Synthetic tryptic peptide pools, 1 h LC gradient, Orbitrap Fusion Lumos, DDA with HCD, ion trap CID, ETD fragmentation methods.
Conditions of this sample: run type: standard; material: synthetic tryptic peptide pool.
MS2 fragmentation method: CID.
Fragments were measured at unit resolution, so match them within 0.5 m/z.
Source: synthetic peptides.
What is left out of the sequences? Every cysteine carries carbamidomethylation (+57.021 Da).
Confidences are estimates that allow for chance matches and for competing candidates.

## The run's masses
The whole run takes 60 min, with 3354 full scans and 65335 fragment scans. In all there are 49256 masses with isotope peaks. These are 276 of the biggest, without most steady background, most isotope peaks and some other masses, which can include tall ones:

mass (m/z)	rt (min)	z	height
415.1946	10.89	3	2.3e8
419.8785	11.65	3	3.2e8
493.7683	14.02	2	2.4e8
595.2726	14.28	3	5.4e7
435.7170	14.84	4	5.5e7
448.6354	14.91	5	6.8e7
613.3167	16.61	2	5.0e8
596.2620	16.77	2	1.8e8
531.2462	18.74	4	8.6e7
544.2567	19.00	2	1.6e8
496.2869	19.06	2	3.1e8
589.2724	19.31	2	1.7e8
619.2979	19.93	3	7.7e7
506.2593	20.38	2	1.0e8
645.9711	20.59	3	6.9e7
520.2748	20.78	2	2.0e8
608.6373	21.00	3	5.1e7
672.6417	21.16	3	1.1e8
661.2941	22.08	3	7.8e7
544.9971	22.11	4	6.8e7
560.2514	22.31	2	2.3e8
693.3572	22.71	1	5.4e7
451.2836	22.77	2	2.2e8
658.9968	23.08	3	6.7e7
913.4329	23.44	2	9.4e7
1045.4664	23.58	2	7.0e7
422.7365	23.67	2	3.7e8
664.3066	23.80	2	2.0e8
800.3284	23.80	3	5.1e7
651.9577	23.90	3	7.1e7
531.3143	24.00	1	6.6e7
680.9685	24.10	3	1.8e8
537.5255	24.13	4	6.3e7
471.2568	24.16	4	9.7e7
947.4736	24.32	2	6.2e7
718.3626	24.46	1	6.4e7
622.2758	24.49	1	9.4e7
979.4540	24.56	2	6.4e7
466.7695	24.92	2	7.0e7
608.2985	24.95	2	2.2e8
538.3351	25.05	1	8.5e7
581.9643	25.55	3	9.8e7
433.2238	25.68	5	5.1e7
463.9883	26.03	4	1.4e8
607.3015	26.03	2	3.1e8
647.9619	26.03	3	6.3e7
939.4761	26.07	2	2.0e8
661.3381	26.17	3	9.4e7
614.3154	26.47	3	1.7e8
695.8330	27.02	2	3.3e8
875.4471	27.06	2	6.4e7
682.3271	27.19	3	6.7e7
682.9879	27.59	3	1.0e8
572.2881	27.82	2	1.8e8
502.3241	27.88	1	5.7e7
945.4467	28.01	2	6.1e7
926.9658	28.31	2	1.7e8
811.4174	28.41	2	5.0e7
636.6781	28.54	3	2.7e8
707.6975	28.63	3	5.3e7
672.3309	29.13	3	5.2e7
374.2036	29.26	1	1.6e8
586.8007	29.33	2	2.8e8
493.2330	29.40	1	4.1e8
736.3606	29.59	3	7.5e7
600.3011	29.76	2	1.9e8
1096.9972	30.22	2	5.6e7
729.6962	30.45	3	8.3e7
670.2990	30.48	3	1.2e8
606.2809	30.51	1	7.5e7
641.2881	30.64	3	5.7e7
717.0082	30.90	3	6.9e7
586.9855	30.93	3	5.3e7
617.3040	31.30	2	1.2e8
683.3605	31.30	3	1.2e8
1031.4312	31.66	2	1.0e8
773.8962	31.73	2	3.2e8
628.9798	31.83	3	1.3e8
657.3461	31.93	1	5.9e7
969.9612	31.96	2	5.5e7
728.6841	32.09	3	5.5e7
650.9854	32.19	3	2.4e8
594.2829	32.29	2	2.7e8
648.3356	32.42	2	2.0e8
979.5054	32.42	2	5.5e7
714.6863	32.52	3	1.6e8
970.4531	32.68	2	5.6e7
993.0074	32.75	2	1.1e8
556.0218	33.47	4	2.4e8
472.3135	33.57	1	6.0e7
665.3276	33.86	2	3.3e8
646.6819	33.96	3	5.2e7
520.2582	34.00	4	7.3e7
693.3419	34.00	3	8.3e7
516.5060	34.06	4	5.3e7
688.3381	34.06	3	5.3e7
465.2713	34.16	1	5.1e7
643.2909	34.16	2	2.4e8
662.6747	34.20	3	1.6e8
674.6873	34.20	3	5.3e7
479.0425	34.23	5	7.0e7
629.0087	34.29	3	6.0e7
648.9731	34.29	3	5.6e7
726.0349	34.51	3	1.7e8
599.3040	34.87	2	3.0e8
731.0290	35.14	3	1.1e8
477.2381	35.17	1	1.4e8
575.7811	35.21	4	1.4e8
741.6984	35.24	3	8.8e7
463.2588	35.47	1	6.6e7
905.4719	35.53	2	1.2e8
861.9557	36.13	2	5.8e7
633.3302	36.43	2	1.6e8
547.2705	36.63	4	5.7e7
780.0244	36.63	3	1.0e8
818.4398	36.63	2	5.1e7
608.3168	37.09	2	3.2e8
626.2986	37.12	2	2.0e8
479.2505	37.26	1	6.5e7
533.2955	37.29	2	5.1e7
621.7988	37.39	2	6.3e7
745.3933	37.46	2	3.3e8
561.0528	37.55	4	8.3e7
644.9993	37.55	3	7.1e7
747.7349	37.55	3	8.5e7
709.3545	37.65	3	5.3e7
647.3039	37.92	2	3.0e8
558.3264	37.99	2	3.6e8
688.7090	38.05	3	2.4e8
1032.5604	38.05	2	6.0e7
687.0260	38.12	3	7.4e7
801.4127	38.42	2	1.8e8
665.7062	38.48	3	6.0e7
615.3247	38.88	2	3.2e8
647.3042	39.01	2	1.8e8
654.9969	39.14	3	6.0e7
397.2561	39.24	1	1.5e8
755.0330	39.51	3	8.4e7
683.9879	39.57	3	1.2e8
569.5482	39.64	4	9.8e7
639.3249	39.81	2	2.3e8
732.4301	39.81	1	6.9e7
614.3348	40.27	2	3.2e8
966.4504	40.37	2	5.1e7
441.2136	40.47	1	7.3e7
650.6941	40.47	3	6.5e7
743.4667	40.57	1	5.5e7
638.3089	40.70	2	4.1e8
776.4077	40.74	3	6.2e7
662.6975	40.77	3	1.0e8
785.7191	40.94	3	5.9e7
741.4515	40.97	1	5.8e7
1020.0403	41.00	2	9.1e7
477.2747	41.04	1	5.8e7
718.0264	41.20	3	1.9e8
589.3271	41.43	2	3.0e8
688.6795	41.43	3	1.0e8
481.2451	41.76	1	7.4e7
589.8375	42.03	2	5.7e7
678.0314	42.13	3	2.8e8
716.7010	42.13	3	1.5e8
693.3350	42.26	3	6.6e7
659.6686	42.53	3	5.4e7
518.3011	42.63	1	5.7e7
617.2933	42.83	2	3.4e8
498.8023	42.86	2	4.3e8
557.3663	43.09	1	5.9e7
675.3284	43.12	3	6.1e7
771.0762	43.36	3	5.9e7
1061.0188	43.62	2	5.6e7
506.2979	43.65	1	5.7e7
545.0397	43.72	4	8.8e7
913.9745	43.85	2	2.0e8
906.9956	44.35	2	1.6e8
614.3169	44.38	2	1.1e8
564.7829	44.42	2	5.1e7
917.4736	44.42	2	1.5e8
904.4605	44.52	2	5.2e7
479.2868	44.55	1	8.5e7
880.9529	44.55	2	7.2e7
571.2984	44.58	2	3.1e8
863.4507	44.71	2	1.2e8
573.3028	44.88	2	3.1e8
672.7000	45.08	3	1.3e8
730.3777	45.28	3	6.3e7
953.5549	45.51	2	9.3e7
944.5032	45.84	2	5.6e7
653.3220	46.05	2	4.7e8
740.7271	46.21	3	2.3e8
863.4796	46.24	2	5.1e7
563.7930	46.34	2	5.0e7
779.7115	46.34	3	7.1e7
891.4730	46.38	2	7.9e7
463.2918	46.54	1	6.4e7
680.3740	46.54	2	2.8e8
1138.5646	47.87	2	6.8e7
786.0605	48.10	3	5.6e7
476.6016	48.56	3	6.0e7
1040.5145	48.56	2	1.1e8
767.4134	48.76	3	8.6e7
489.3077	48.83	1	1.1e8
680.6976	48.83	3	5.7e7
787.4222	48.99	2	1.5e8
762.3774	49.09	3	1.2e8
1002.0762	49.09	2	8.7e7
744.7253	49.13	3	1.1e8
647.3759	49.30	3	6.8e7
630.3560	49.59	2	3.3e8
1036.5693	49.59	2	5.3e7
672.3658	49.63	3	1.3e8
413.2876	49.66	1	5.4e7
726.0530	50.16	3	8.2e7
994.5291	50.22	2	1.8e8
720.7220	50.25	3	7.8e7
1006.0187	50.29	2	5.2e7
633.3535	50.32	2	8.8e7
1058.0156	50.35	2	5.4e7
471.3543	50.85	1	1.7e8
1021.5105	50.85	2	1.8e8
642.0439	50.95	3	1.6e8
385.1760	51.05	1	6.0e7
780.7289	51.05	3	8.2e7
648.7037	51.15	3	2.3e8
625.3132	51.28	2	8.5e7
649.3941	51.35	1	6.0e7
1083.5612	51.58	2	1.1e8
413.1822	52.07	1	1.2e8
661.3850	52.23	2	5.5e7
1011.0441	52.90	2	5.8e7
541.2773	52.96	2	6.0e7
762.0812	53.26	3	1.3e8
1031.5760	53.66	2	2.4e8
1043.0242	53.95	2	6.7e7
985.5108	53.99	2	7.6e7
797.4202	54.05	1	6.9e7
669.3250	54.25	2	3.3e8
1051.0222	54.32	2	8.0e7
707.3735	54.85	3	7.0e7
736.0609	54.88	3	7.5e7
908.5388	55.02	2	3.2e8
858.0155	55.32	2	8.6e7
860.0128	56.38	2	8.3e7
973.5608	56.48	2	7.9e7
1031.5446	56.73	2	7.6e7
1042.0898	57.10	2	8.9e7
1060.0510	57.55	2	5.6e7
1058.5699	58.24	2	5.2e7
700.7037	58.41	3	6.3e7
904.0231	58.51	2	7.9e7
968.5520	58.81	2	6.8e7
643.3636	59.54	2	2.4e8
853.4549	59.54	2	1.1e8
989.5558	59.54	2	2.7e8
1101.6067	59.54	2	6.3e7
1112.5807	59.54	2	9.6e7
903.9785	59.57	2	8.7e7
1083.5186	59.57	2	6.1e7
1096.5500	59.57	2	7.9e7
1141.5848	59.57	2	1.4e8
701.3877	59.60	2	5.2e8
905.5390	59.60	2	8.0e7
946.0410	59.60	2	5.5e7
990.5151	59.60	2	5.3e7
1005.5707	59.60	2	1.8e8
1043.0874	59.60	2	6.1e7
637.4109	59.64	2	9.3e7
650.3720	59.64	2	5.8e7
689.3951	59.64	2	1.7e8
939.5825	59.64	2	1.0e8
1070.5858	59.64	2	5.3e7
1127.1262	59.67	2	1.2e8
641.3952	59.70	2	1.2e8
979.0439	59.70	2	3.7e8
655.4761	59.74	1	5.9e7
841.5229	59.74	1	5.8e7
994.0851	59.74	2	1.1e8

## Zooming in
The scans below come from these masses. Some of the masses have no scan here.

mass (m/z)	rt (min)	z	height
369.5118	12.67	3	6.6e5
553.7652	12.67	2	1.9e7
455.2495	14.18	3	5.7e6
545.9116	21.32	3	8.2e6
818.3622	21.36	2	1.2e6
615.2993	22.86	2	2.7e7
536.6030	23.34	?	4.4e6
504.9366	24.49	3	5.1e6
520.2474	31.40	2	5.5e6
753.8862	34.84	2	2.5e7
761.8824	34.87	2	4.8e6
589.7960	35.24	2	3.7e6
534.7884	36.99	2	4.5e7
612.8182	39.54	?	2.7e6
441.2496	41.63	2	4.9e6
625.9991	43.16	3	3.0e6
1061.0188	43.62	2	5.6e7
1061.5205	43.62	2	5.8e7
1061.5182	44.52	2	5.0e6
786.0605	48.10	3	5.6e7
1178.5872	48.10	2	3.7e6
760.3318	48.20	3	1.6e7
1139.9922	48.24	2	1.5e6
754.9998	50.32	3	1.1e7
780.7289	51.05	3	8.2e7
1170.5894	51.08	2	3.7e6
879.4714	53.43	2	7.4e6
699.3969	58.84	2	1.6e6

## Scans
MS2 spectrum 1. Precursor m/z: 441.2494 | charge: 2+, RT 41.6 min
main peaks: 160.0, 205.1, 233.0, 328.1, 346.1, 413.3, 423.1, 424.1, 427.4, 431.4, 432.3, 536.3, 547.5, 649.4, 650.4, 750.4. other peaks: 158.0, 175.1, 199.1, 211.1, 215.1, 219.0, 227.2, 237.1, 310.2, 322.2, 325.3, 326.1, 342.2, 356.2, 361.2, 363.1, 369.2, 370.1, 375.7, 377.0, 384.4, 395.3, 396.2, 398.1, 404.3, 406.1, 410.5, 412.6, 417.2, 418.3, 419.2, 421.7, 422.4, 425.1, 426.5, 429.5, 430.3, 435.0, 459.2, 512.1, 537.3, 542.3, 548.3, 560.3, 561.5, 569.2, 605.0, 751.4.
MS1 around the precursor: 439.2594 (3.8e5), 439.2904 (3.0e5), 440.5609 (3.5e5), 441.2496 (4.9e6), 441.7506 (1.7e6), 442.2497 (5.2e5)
Labelled peaks: 175.1 y1, 205.1 a2, 215.1 b2-H2O, 233.0 b2, 322.2 y2, 328.1 b3-H2O, 346.1 b3, 423.1 y3, 432.3 parent-H2O^2+, 459.2 b4, 536.3 y4, 537.3 y4 iso1, 542.3 b5-H2O, 560.3 b5, 649.4 y5, 650.4 y5 iso1, 750.4 y6, 751.4 y6 iso1
ID: MTLLTFR
Probability: 0.99

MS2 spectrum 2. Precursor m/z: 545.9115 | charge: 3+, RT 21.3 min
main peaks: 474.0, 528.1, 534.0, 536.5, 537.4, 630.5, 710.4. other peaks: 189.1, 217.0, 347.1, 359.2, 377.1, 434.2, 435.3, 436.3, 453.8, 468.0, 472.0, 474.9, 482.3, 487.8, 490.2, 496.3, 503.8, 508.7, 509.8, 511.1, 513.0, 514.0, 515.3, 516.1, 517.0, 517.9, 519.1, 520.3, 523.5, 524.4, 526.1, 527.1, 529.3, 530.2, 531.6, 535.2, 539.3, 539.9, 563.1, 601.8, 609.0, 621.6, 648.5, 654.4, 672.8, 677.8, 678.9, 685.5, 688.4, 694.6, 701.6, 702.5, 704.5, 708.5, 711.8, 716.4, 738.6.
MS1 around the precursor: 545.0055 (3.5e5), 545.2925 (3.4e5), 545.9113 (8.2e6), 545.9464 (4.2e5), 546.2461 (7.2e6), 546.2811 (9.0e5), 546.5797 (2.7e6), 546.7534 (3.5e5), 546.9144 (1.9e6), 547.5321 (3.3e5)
Labelled peaks: 217.0 b2, 377.1 b3, 435.3 y8^2+, 474.0 y13^3+, 496.3 y4, 508.7 y9^2+, 528.1 y10-H2O^2+, 537.4 y10^2+, 563.1 b5, 601.8 y11^2+, 630.5 y12^2+, 710.4 y13^2+
ID: SECGEGFSQSAHLAR
Probability: 0.99

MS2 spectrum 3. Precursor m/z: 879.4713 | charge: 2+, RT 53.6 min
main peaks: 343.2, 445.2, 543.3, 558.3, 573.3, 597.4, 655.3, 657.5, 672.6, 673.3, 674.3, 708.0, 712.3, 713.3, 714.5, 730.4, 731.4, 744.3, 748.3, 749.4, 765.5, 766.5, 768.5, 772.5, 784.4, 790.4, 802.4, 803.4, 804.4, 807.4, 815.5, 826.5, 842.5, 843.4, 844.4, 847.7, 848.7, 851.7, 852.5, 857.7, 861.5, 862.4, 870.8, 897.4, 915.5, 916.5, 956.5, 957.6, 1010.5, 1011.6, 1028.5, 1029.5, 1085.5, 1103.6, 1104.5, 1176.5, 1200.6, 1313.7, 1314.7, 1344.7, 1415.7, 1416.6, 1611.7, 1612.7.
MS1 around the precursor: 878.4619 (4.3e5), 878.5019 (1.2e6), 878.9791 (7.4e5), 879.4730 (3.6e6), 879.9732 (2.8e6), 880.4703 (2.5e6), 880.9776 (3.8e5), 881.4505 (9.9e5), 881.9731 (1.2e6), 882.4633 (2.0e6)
Labelled peaks: 343.2 y3, 445.2 b4, 558.3 y5, 655.3 b6, 657.5 y12^2+, 673.3 y6, 674.3 y6 iso1, 712.3 y7-H2O, 713.3 y7-NH3, 730.4 y7, 731.4 y7 iso1, 765.5 y14^2+, 784.4 b7-H2O, 802.4 b7, 803.4 b7 iso1, 843.4 y8, 844.4 y8 iso1, 870.8 parent-H2O^2+, 897.4 b8-H2O, 915.5 b8, 916.5 b8 iso1, 956.5 y9, 957.6 y9 iso1, 1010.5 b9-H2O, 1028.5 b9, 1029.5 b9 iso1, 1085.5 b10, 1103.6 y10, 1104.5 y10 iso1, 1200.6 b11, 1313.7 y12, 1314.7 y12 iso1, 1415.7 b13, 1416.6 b13 iso1, 1611.7 b15
ID: IDTDPLFLLGDSQPVK
Probability: 0.99

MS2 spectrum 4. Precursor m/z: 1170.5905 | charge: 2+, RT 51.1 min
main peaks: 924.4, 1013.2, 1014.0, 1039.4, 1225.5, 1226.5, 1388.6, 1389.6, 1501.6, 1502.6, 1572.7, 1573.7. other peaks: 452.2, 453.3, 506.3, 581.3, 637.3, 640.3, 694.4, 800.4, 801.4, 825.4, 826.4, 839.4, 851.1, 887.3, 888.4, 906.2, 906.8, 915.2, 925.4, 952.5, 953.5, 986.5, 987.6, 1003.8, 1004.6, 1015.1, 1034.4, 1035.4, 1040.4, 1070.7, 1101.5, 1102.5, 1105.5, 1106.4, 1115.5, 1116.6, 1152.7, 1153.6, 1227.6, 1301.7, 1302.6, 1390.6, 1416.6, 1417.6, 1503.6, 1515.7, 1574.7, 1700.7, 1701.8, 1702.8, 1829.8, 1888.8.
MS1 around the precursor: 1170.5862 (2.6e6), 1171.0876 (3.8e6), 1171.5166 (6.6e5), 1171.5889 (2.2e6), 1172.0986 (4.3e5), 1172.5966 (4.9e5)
Labelled peaks: 452.2 y3, 581.3 y4, 640.3 b6, 694.4 y5, 825.4 y6, 826.4 y6 iso1, 839.4 b8, 924.4 y7, 925.4 y7 iso1, 952.5 b9, 953.5 b9 iso1, 1013.2 y16^2+, 1039.4 y8, 1040.4 y8 iso1, 1115.5 b10, 1116.6 b10 iso1, 1225.5 y9, 1226.5 y9 iso1, 1301.7 b11, 1302.6 b11 iso1, 1388.6 y10, 1389.6 y10 iso1, 1416.6 b12, 1417.6 b12 iso1, 1501.6 y11, 1502.6 y11 iso1, 1515.7 b13, 1572.7 y12, 1573.7 y12 iso1, 1700.7 y13, 1701.8 y13 iso1, 1888.8 b16
ID: SLDPVQKALYWDVMLENYR
Probability: 0.99

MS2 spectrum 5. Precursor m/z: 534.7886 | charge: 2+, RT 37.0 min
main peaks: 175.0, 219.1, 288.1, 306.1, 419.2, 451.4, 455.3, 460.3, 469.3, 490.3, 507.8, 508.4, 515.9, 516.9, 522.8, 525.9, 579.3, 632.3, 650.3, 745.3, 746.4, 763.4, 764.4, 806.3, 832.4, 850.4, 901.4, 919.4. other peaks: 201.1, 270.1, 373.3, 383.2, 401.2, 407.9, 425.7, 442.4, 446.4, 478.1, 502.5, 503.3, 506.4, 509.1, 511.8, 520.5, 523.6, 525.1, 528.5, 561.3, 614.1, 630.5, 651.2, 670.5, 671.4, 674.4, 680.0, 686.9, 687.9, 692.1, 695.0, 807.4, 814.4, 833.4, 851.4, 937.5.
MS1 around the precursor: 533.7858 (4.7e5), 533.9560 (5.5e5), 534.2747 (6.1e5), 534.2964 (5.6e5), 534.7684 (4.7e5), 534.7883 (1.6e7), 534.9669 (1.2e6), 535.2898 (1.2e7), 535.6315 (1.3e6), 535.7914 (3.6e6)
Labelled peaks: 201.1 y2-H2O, 219.1 y2, 288.1 y3-H2O, 306.1 y3, 401.2 y4-H2O, 419.2 y4, 469.3 b9^2+, 490.3 y5, 525.9 parent-H2O^2+, 561.3 y6 or b5-H2O, 579.3 b5, 632.3 b6-H2O, 650.3 b6, 651.2 b6 iso1, 674.4 y7, 745.3 b7-H2O, 763.4 b7, 764.4 b7 iso1, 832.4 b8-H2O, 850.4 b8, 851.4 b8 iso1, 919.4 b9-H2O, 937.5 b9
ID: EQHLAALSSL
Probability: 0.99

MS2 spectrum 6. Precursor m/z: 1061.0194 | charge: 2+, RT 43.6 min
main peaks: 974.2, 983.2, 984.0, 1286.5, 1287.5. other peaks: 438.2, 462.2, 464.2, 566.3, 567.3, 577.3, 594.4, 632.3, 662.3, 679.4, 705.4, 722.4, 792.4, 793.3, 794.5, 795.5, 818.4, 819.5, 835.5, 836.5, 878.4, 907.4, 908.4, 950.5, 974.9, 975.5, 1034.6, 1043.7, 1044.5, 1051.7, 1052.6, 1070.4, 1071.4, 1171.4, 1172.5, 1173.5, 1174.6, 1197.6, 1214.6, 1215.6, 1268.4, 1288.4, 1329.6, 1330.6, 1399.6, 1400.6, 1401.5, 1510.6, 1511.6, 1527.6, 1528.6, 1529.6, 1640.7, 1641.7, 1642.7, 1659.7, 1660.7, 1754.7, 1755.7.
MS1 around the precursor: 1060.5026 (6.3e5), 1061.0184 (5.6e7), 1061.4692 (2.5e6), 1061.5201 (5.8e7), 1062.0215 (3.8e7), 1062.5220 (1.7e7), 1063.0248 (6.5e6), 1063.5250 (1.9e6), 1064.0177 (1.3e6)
Labelled peaks: 462.2 y4, 464.2 b5-NH3, 566.3 a6, 577.3 b6-NH3, 632.3 y6, 705.4 b7-NH3, 722.4 b7, 792.4 y7, 793.3 y7 iso1, 818.4 b8-NH3, 819.5 b8-NH3 iso1, 835.5 b8, 836.5 b8 iso1, 907.4 y8, 908.4 y8 iso1, 974.2 y17-H2O^2+, 983.2 y17^2+, 1070.4 y9, 1071.4 y9 iso1, 1171.4 y10, 1172.5 y10 iso1, 1214.6 b11, 1215.6 b11 iso1, 1286.5 y11, 1287.5 y11 iso1, 1329.6 b12, 1330.6 b12 iso1, 1399.6 y12, 1400.6 y12 iso1, 1510.6 y13-NH3, 1511.6 y13-NH3 iso1, 1527.6 y13, 1640.7 y14
ID: GVPLNLQIDTYDCGLGTER
Probability: 0.99

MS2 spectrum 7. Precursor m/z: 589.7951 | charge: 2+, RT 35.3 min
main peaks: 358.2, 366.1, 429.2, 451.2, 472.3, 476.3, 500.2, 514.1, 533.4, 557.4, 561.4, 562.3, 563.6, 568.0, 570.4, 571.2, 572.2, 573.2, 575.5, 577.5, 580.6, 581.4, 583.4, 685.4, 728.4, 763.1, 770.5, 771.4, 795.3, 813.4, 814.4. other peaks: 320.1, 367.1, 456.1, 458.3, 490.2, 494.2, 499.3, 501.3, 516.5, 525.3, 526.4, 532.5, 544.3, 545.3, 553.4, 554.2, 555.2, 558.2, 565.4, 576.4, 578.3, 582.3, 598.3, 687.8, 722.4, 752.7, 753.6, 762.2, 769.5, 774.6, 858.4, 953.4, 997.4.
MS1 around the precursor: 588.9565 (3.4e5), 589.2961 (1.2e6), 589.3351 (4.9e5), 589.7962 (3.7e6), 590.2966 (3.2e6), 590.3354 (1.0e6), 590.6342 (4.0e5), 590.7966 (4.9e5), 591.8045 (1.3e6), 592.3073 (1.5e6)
Labelled peaks: 320.1 b3-H2O, 366.1 y3, 367.1 y3 iso1, 451.2 b4, 494.2 y4, 580.6 parent-H2O^2+, 598.3 b5, 685.4 b6, 728.4 y6, 795.3 b7-H2O, 813.4 b7, 814.4 b7 iso1, 997.4 b9
ID: SHLIFSQPSY
Probability: 0.99

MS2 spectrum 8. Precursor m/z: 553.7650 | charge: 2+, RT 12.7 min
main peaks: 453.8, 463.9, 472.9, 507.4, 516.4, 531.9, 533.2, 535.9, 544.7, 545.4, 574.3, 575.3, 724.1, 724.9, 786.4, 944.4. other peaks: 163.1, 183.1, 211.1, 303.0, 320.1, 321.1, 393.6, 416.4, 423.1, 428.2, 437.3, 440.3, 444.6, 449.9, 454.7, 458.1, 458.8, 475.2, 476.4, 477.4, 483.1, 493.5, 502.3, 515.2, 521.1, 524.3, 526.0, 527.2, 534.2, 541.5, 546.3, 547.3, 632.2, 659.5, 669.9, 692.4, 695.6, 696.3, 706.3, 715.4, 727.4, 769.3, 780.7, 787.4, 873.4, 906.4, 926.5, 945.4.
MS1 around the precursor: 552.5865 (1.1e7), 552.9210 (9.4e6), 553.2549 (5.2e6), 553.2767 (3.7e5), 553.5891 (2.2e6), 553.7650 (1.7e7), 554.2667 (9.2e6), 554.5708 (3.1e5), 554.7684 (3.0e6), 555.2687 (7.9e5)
Labelled peaks: 163.1 y2, 183.1 b2-H2O, 320.1 b3-H2O, 453.8 y9^2+, 472.9 b9^2+, 475.2 b4, 476.4 b4 iso1, 515.2 y6-H2O, 516.4 b10^2+, 533.2 y6, 534.2 y6 iso1, 544.7 parent-H2O^2+, 574.3 b5, 575.3 b5 iso1, 632.2 y7, 769.3 y8, 786.4 b7, 787.4 b7 iso1, 873.4 b8, 906.4 y9, 926.5 b9-H2O, 944.4 b9, 945.4 b9 iso1
ID: SLHHVPDSASG
Probability: 0.99

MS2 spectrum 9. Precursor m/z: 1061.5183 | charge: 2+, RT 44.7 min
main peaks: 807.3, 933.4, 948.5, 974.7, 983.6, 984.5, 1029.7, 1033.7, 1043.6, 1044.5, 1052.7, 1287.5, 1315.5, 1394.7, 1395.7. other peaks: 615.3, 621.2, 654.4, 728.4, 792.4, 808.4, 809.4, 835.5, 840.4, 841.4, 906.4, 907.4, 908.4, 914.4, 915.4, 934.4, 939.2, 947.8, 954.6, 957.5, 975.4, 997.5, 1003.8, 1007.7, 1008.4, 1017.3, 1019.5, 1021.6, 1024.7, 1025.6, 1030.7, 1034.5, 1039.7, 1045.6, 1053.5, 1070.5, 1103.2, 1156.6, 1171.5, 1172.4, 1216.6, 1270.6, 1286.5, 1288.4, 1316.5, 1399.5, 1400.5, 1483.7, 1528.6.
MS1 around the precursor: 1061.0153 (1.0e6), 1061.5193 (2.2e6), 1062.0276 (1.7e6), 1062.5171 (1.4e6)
Labelled peaks: 615.3 y6-NH3, 792.4 y7, 807.3 a8, 835.5 b8, 907.4 y8, 908.4 y8 iso1, 933.4 b9-NH3, 1033.7 b10-H2O, 1070.5 y9, 1171.5 y10, 1286.5 y11, 1399.5 y12, 1528.6 b14-H2O
ID: GVPLNLQIDTYDCGLGTER as its M+1 isotope
Probability: 0.80
Other possibilities: DVMLETYNHLVSVGCSGIK, probability 0.05

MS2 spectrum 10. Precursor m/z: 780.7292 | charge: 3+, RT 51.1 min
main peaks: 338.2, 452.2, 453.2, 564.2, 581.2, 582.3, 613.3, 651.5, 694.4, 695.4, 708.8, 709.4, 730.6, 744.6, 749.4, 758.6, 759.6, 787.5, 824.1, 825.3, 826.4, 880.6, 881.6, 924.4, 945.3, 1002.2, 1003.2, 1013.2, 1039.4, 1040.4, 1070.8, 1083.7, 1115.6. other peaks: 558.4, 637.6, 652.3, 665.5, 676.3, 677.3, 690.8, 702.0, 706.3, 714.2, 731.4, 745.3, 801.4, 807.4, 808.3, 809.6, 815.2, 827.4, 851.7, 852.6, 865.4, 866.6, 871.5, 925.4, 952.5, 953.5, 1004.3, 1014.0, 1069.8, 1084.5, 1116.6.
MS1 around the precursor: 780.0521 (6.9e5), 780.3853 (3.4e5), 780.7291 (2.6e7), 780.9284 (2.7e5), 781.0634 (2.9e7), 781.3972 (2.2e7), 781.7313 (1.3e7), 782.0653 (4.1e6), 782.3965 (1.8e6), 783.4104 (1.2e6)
Same neutral mass as scan 4, at another charge and at about the same time. The peaks in common include that scan's b10, y3, y4, y5, y6, y7, y8 and y16^2+.
Labelled peaks: 338.2 y2, 452.2 y3, 453.2 y3 iso1, 558.4 b10^2+, 564.2 y4-NH3, 581.2 y4, 582.3 y4 iso1, 613.3 y9^2+, 651.5 b11^2+, 676.3 y5-H2O, 677.3 y5-NH3, 694.4 y5, 695.4 y5 iso1, 708.8 b12^2+, 749.4 b13-H2O^2+, 758.6 b13^2+, 807.4 y6-H2O, 808.3 y6-NH3, 824.1 b14^2+, 825.3 y6, 826.4 y6 iso1, 871.5 b15-H2O^2+, 880.6 b15^2+, 924.4 y7, 925.4 y7 iso1, 945.3 b16^2+, 952.5 b9, 1002.2 b17^2+, 1013.2 y16^2+, 1039.4 y8, 1040.4 y8 iso1, 1070.8 y17^2+, 1083.7 b18^2+, 1115.6 b10, 1116.6 b10 iso1
ID: SLDPVQKALYWDVMLENYR
Probability: 0.99

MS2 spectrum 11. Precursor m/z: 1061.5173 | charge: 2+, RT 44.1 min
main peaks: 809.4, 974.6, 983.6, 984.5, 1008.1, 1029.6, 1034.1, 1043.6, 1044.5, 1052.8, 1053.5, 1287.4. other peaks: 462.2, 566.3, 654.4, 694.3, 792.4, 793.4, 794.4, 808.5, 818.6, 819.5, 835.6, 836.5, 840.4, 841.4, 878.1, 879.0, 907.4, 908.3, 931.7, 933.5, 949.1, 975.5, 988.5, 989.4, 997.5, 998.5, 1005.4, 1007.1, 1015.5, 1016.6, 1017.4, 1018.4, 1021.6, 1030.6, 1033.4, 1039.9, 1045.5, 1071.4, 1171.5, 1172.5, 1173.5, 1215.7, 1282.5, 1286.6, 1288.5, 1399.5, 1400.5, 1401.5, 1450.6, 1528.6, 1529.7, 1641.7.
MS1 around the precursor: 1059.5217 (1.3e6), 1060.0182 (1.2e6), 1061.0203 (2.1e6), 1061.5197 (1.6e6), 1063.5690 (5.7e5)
Compared with scan 6, the neutral mass is about 1.00 Da heavier. Shared peaks include that scan's y4, y7, y8, y10, y11, y12 and y17^2+.
Labelled peaks: 462.2 y4, 566.3 a6, 792.4 y7, 808.5 a8, 818.6 b8-H2O, 819.5 b8-NH3, 907.4 y8, 933.5 b9-H2O, 974.6 y17-H2O^2+, 983.6 y17^2+, 1052.8 parent-H2O^2+, 1171.5 y10, 1215.7 b11, 1286.6 y11, 1399.5 y12, 1528.6 y13, 1641.7 y14
ID: GVPLNLQ(+0.98)IDTYDCGLGTER
Probability: 0.75
Other possibilities: GVPLN(+0.98)LQIDTYDCGLGTER, probability 0.05
Localization is not certain.

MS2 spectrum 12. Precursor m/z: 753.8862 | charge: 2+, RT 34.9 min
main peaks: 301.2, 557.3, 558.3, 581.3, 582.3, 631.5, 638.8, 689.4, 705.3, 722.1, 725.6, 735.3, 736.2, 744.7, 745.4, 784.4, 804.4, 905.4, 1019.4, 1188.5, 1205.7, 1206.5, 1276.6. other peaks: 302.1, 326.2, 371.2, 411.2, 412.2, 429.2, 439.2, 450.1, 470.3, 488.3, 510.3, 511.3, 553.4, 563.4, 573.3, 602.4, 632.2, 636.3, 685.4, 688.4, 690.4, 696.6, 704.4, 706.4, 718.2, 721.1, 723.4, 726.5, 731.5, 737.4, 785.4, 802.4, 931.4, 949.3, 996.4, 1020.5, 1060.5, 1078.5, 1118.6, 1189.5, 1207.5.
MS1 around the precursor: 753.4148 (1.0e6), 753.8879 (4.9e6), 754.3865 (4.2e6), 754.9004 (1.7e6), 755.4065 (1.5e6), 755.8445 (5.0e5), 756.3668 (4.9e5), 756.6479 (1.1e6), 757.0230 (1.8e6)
Labelled peaks: 301.2 y3, 302.1 b3, 371.2 b4-H2O, 411.2 y4-H2O, 412.2 y4-NH3, 429.2 y4, 470.3 b5-H2O, 488.3 b5, 510.3 y9^2+, 558.3 y5, 602.4 b6, 638.8 y12^2+, 685.4 b7-H2O, 688.4 y6-NH3, 704.4 y13^2+, 705.3 y6, 706.4 y6 iso1, 744.7 parent-H2O^2+, 784.4 b8-H2O, 802.4 b8, 804.4 y7, 905.4 y8, 931.4 b9-H2O, 1019.4 y9, 1020.5 y9 iso1, 1060.5 b10-H2O, 1078.5 b10, 1118.6 y10, 1188.5 b11-H2O or y11-NH3, 1205.7 y11, 1206.5 b11, 1207.5 b11 iso1, 1276.6 y12
ID: VMASVNTVFEQPGK
Probability: 0.99

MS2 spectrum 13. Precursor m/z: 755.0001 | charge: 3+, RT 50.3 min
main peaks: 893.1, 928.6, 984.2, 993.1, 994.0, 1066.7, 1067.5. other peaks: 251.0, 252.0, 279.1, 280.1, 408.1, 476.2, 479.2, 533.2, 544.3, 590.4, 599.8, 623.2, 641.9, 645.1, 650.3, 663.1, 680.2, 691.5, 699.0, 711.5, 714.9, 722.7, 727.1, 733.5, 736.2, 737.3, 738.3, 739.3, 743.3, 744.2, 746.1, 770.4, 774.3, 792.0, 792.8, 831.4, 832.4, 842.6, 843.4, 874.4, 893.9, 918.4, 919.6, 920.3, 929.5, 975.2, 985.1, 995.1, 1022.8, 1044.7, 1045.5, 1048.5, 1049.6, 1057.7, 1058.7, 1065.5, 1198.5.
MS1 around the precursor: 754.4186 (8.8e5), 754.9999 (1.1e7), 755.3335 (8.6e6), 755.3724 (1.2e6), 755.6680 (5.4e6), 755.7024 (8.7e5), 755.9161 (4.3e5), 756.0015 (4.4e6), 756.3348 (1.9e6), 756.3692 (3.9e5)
Labelled peaks: 251.0 a2, 279.1 b2, 408.1 b3, 479.2 b4, 533.2 y9^2+, 599.8 b10^2+, 699.0 y12^2+, 711.5 y18^3+, 792.0 y13^2+, 831.4 y7, 832.4 y7 iso1, 842.6 y14^2+, 893.1 y15^2+, 918.4 y8, 919.6 y16-H2O^2+, 928.6 y16^2+, 984.2 y17-H2O^2+ or y17-NH3^2+, 993.1 y17^2+, 1065.5 y9, 1066.7 y18^2+
ID: MFEATTWEMAFSGDDFHIK
Probability: 0.99

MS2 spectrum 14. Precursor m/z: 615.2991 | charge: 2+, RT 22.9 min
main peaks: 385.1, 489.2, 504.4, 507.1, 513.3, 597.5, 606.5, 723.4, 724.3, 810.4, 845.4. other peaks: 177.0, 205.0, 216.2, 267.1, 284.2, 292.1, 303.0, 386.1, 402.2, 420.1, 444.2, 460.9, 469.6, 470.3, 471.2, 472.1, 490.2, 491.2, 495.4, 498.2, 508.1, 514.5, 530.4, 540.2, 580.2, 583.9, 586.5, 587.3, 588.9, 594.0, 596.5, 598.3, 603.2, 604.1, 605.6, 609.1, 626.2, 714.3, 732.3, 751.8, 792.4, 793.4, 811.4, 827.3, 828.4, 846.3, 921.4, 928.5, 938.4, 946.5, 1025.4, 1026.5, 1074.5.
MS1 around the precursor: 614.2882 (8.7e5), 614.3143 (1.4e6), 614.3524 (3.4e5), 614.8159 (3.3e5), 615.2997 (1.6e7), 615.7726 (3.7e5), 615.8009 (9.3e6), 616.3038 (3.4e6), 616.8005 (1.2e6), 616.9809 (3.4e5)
Labelled peaks: 205.0 b2, 267.1 y2-NH3, 292.1 b3, 385.1 y3, 386.1 y3 iso1, 402.2 b4-H2O, 420.1 b4, 489.2 b5-H2O, 498.2 y4, 504.4 y9-H2O^2+, 507.1 b5, 508.1 b5 iso1, 513.3 y9^2+, 606.5 parent-H2O^2+, 714.3 b7-H2O, 723.4 y6, 724.3 y6 iso1, 732.3 b7, 792.4 y7-H2O, 810.4 y7, 811.4 y7 iso1, 827.3 b8-H2O, 845.4 b8, 846.3 b8 iso1, 938.4 y8, 946.5 b9, 1025.4 y9, 1026.5 y9 iso1, 1074.5 b10
ID: GFSQSPQLTQH
Probability: 0.99

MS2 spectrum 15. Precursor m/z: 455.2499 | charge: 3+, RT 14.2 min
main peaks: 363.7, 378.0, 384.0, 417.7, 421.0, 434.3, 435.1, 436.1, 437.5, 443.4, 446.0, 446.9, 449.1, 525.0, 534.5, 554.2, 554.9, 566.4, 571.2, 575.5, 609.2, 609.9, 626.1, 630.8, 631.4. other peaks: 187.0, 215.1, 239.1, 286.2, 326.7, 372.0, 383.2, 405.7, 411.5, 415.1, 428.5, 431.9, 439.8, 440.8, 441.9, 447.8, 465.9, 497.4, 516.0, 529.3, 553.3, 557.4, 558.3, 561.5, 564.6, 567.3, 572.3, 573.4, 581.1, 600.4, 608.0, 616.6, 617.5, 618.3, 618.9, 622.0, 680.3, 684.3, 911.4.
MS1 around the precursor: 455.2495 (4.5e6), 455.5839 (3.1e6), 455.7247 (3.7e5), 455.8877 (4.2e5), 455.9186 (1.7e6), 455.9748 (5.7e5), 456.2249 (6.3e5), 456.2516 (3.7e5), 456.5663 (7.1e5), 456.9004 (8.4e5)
Labelled peaks: 187.0 a2, 215.1 b2, 363.7 b10^3+, 384.0 y10^3+ or y7-NH3^2+, 417.7 y11^3+, 434.3 y4, 465.9 b8^2+, 525.0 y9^2+, 554.2 y5-NH3, 566.4 y10-H2O^2+, 571.2 y5, 572.3 y5 iso1, 575.5 y10^2+, 600.4 b11-H2O^2+, 609.2 b11^2+, 626.1 y11^2+, 680.3 b6, 684.3 y6, 911.4 y8
ID: LTTHQVIHTGEK
Probability: 0.99

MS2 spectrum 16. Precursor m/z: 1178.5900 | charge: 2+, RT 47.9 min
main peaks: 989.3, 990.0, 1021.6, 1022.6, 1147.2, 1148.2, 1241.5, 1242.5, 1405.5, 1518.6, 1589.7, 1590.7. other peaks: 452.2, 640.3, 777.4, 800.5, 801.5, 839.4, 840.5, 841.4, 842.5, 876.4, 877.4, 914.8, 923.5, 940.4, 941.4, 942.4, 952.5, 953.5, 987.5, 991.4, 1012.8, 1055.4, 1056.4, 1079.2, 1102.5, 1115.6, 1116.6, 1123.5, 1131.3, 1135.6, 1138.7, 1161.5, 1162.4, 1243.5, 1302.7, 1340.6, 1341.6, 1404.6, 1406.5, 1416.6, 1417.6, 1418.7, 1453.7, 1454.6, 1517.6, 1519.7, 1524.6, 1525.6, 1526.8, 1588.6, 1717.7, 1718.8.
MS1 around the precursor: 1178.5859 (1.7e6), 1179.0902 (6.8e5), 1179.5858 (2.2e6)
Against scan 4, this peptide measures about 16.00 Da heavier. Shared peaks include scan 4's b6, b8, b9, b10, b12 and y3. Moved by the same mass: scan 4's y6 to 841.4, y7 to 940.4, y8 to 1055.4, y9 to 1241.5, y10 to 1404.6.
Labelled peaks: 452.2 y3, 640.3 b6, 839.4 b8, 840.5 b8 iso1, 841.4 y6, 842.5 y6 iso1, 940.4 y7, 952.5 b9, 953.5 b9 iso1, 1055.4 y8, 1115.6 b10, 1116.6 b10 iso1, 1241.5 y9, 1404.6 y10, 1416.6 b12, 1517.6 y11, 1588.6 y12
ID: SLDPVQKALYWDVM(+15.99)LENYR
Probability: 0.90

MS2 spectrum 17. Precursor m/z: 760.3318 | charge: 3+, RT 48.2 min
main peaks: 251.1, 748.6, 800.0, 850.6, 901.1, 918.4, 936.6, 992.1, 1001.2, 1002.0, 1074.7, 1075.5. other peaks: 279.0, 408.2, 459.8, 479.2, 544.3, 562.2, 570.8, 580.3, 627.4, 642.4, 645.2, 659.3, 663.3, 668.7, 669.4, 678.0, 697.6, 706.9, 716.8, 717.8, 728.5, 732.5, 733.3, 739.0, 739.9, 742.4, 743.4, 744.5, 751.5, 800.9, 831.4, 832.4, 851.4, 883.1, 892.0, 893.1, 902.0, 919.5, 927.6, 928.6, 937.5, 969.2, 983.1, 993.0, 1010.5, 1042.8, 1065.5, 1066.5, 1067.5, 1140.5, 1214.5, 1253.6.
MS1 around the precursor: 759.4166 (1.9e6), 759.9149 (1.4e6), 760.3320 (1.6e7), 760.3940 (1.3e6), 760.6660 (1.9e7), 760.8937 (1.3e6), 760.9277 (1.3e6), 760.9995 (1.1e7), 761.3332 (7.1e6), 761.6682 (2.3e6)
Relative to scan 13, this peptide measures about 16.00 Da heavier. Shared peaks include that scan's b2, b3, b4, y7, y8 and y9. Shifted by that mass, divided by the ion's charge: scan 13's y12^2+ to 706.9, y13^2+ to 800.0, y14^2+ to 850.6, y15^2+ to 901.1, y16^2+ to 936.6.
Labelled peaks: 251.1 a2, 279.0 b2, 408.2 b3, 479.2 b4, 544.3 y4, 562.2 b5-H2O, 580.3 b5, 659.3 y5, 663.3 b6-H2O, 706.9 y12^2+, 800.0 y13^2+, 831.4 y7, 832.4 y7 iso1, 850.6 y14^2+, 901.1 y15^2+, 918.4 y8, 919.5 y8 iso1, 936.6 y16^2+, 992.1 y17-H2O^2+, 1001.2 y17^2+, 1065.5 y9, 1066.5 y9 iso1, 1074.7 y18^2+, 1214.5 b10
ID: MFEATTWEM(+15.99)AFSGDDFHIK
Probability: 0.99

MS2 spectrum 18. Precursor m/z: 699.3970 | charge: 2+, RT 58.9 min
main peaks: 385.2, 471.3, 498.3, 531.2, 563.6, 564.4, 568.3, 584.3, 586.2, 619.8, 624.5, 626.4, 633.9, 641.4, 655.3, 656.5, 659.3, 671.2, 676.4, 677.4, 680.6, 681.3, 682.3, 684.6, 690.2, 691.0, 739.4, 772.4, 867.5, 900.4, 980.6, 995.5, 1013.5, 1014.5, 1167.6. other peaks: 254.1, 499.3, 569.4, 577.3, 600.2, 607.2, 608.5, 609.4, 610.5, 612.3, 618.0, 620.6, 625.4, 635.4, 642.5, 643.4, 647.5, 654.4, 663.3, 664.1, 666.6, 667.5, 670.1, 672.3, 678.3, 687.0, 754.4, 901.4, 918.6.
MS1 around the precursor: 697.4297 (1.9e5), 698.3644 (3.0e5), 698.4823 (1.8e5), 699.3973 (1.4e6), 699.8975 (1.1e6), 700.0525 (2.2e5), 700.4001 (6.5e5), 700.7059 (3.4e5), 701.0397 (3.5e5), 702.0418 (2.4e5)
Labelled peaks: 385.2 y4, 498.3 y5, 499.3 y5 iso1, 531.2 b6, 626.4 y6, 659.3 b8, 690.2 parent-H2O^2+, 739.4 y7, 754.4 b9-H2O, 772.4 b9, 867.5 y9, 900.4 b10, 901.4 b10 iso1, 980.6 y10, 995.5 b11-H2O, 1013.5 b11, 1014.5 b11 iso1, 1167.6 b13
ID: MSAGALGALQLPGVL
Probability: 0.99

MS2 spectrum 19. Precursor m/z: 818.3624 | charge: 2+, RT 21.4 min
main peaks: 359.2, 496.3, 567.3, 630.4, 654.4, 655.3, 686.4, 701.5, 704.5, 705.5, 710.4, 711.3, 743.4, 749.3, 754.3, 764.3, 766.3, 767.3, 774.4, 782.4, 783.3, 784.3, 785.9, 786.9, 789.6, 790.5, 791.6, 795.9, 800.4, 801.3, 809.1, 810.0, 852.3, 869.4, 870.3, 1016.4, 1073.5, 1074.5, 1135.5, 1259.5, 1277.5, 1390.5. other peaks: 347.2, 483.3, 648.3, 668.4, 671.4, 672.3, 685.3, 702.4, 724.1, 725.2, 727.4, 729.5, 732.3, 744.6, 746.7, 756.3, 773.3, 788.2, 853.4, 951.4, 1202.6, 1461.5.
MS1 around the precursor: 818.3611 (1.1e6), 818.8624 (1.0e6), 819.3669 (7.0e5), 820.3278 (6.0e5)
Labelled peaks: 359.2 y3, 496.3 y4, 567.3 y5, 654.4 y6, 655.3 y6 iso1, 701.5 y13-H2O^2+, 710.4 y13^2+, 767.3 b7, 782.4 y7, 783.3 y7 iso1, 809.1 parent-H2O^2+, 852.3 y8-NH3, 853.4 y8-NH3 iso1, 869.4 y8, 870.3 y8 iso1, 1016.4 y9, 1073.5 y10, 1074.5 y10 iso1, 1202.6 y11, 1259.5 y12 or b12-H2O, 1277.5 b12, 1390.5 b13, 1461.5 b14
ID: SECGEGFSQSAHLAR
Probability: 0.99

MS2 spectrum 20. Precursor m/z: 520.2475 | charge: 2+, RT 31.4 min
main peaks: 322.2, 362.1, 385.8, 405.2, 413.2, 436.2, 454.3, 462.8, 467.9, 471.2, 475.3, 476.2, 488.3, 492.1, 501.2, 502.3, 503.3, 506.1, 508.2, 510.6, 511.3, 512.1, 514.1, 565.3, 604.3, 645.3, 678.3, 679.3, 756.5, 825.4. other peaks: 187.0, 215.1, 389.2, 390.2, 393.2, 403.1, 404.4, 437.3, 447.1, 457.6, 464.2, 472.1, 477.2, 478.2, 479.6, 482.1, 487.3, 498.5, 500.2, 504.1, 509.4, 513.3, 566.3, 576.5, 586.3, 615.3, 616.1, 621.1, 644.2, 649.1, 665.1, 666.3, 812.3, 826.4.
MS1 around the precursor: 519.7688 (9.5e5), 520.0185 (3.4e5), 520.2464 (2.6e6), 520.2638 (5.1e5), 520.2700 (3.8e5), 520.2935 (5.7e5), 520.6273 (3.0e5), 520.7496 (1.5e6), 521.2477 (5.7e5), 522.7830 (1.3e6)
Labelled peaks: 187.0 a2, 215.1 b2, 322.2 y2, 362.1 b3, 413.2 y6^2+, 436.2 y3, 437.3 y3 iso1, 462.8 y7^2+, 475.3 b4, 511.3 parent-H2O^2+, 565.3 y4, 566.3 y4 iso1, 586.3 b5-H2O, 604.3 b5, 678.3 y5, 679.3 y5 iso1, 825.4 y6, 826.4 y6 iso1
ID: DVM(+15.99)LENFR
Probability: 0.99

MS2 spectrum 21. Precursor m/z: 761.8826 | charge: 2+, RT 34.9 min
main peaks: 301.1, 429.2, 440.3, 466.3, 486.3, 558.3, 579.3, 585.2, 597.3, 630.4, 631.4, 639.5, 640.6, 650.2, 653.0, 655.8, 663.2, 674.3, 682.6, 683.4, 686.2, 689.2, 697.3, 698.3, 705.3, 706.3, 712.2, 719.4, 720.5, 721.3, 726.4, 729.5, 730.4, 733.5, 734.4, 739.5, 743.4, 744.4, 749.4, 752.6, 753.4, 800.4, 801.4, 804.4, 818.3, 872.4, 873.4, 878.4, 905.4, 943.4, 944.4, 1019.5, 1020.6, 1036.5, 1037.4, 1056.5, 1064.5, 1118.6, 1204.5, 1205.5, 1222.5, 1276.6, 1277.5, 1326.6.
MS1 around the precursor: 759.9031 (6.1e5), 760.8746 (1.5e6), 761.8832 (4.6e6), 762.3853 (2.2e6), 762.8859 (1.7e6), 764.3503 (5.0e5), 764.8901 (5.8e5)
Relative to scan 12, this peptide measures about 15.99 Da heavier. The peaks in common include scan 12's y5, y6, y7, y8, y9, y10, y11 and y12. Moved by the same mass, divided by the ion's charge: that scan's b8 to 818.3, b11 to 1222.5, y13^2+ to 712.2.
Labelled peaks: 301.1 y3, 429.2 y4, 486.3 b5-H2O, 558.3 y5, 705.3 y6, 706.3 y6 iso1, 712.2 y13^2+, 719.4 b7, 752.6 parent-H2O^2+, 800.4 b8-H2O, 804.4 y7, 818.3 b8, 905.4 y8, 1019.5 y9, 1020.6 y9 iso1, 1118.6 y10, 1204.5 b11-H2O, 1205.5 y11, 1222.5 b11, 1276.6 y12, 1277.5 y12 iso1
ID: VM(+15.99)ASVNTVFEQPGK
Probability: 0.99

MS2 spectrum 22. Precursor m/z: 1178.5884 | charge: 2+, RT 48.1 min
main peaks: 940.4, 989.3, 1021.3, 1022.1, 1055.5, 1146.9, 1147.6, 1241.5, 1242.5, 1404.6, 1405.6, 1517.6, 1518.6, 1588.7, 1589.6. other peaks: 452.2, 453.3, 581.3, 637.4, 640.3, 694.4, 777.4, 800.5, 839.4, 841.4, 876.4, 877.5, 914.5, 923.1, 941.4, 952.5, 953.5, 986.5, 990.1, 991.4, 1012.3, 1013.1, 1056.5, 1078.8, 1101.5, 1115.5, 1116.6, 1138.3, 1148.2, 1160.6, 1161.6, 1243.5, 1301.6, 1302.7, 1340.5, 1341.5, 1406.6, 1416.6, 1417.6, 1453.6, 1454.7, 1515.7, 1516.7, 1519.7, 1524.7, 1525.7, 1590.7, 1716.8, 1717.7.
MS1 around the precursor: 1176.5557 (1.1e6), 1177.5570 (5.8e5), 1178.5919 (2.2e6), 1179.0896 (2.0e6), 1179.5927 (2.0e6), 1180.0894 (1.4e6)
Same precursor as scan 16 and at about the same time. The peaks in common include that scan's y3, y6, y7, y8, y9, y10, y11 and y12.
Labelled peaks: 452.2 y3, 581.3 y4, 640.3 b6, 839.4 b8, 841.4 y6, 923.1 y14^2+, 940.4 y7, 941.4 y7 iso1, 952.5 b9, 953.5 b9 iso1, 1021.3 y16^2+, 1055.5 y8, 1056.5 y8 iso1, 1115.5 b10, 1116.6 b10 iso1, 1241.5 y9, 1242.5 y9 iso1, 1301.6 b11, 1302.7 b11 iso1, 1404.6 y10, 1405.6 y10 iso1, 1416.6 b12, 1417.6 b12 iso1, 1515.7 b13, 1516.7 b13 iso1, 1517.6 y11, 1518.6 y11 iso1, 1588.7 y12, 1589.6 y12 iso1, 1716.8 y13, 1717.7 y13 iso1
ID: SLDPVQKALYWDVM(+15.99)LENYR
Probability: 0.99

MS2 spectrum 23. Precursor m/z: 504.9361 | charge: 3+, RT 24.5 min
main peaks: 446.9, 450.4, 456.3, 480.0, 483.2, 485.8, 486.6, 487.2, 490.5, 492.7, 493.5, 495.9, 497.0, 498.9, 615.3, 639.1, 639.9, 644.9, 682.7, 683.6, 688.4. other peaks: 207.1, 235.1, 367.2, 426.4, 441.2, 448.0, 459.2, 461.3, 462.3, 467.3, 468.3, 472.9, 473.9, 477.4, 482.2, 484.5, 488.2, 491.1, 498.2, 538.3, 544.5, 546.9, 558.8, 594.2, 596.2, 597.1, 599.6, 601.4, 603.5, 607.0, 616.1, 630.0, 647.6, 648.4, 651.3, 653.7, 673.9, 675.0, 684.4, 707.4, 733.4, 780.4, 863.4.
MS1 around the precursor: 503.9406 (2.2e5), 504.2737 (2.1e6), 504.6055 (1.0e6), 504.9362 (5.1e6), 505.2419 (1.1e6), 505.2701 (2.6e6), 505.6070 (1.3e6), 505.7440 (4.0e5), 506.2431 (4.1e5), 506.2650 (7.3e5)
Labelled peaks: 207.1 b2-H2O, 367.2 y7^2+, 456.3 b12^3+, 459.2 b8^2+, 468.3 y5, 498.9 parent-H2O^3+, 538.3 b5, 558.8 b10^2+, 601.4 y11^2+, 615.3 b11^2+, 644.9 y12^2+, 651.3 b6, 688.4 y13^2+, 733.4 y7, 780.4 b7
ID: HSSLLIEHQALHAG
Probability: 0.99

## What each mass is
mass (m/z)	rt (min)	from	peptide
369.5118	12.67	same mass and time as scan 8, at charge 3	SLHHVPDSASG
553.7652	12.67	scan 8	SLHHVPDSASG
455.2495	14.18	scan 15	LTTHQVIHTGEK
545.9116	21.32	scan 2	SECGEGFSQSAHLAR
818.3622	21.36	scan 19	SECGEGFSQSAHLAR
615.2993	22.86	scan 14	GFSQSPQLTQH
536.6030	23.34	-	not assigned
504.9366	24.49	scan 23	HSSLLIEHQALHAG
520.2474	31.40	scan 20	DVM(+15.99)LENFR
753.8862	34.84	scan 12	VMASVNTVFEQPGK
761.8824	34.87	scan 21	VM(+15.99)ASVNTVFEQPGK
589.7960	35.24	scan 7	SHLIFSQPSY
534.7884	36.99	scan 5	EQHLAALSSL
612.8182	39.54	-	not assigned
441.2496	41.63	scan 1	MTLLTFR
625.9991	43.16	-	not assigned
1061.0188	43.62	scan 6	GVPLNLQIDTYDCGLGTER
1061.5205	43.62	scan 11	GVPLNLQ(+0.98)IDTYDCGLGTER (uncertain)
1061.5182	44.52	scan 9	GVPLNLQIDTYDCGLGTER as its M+1 isotope (uncertain)
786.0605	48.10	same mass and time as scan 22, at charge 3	SLDPVQKALYWDVM(+15.99)LENYR
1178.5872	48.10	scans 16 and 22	SLDPVQKALYWDVM(+15.99)LENYR
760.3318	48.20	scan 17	MFEATTWEM(+15.99)AFSGDDFHIK
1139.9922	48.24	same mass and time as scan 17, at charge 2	MFEATTWEM(+15.99)AFSGDDFHIK
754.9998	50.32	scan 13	MFEATTWEMAFSGDDFHIK
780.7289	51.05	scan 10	SLDPVQKALYWDVMLENYR
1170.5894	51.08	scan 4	SLDPVQKALYWDVMLENYR
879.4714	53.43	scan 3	IDTDPLFLLGDSQPVK
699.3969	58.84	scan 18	MSAGALGALQLPGVL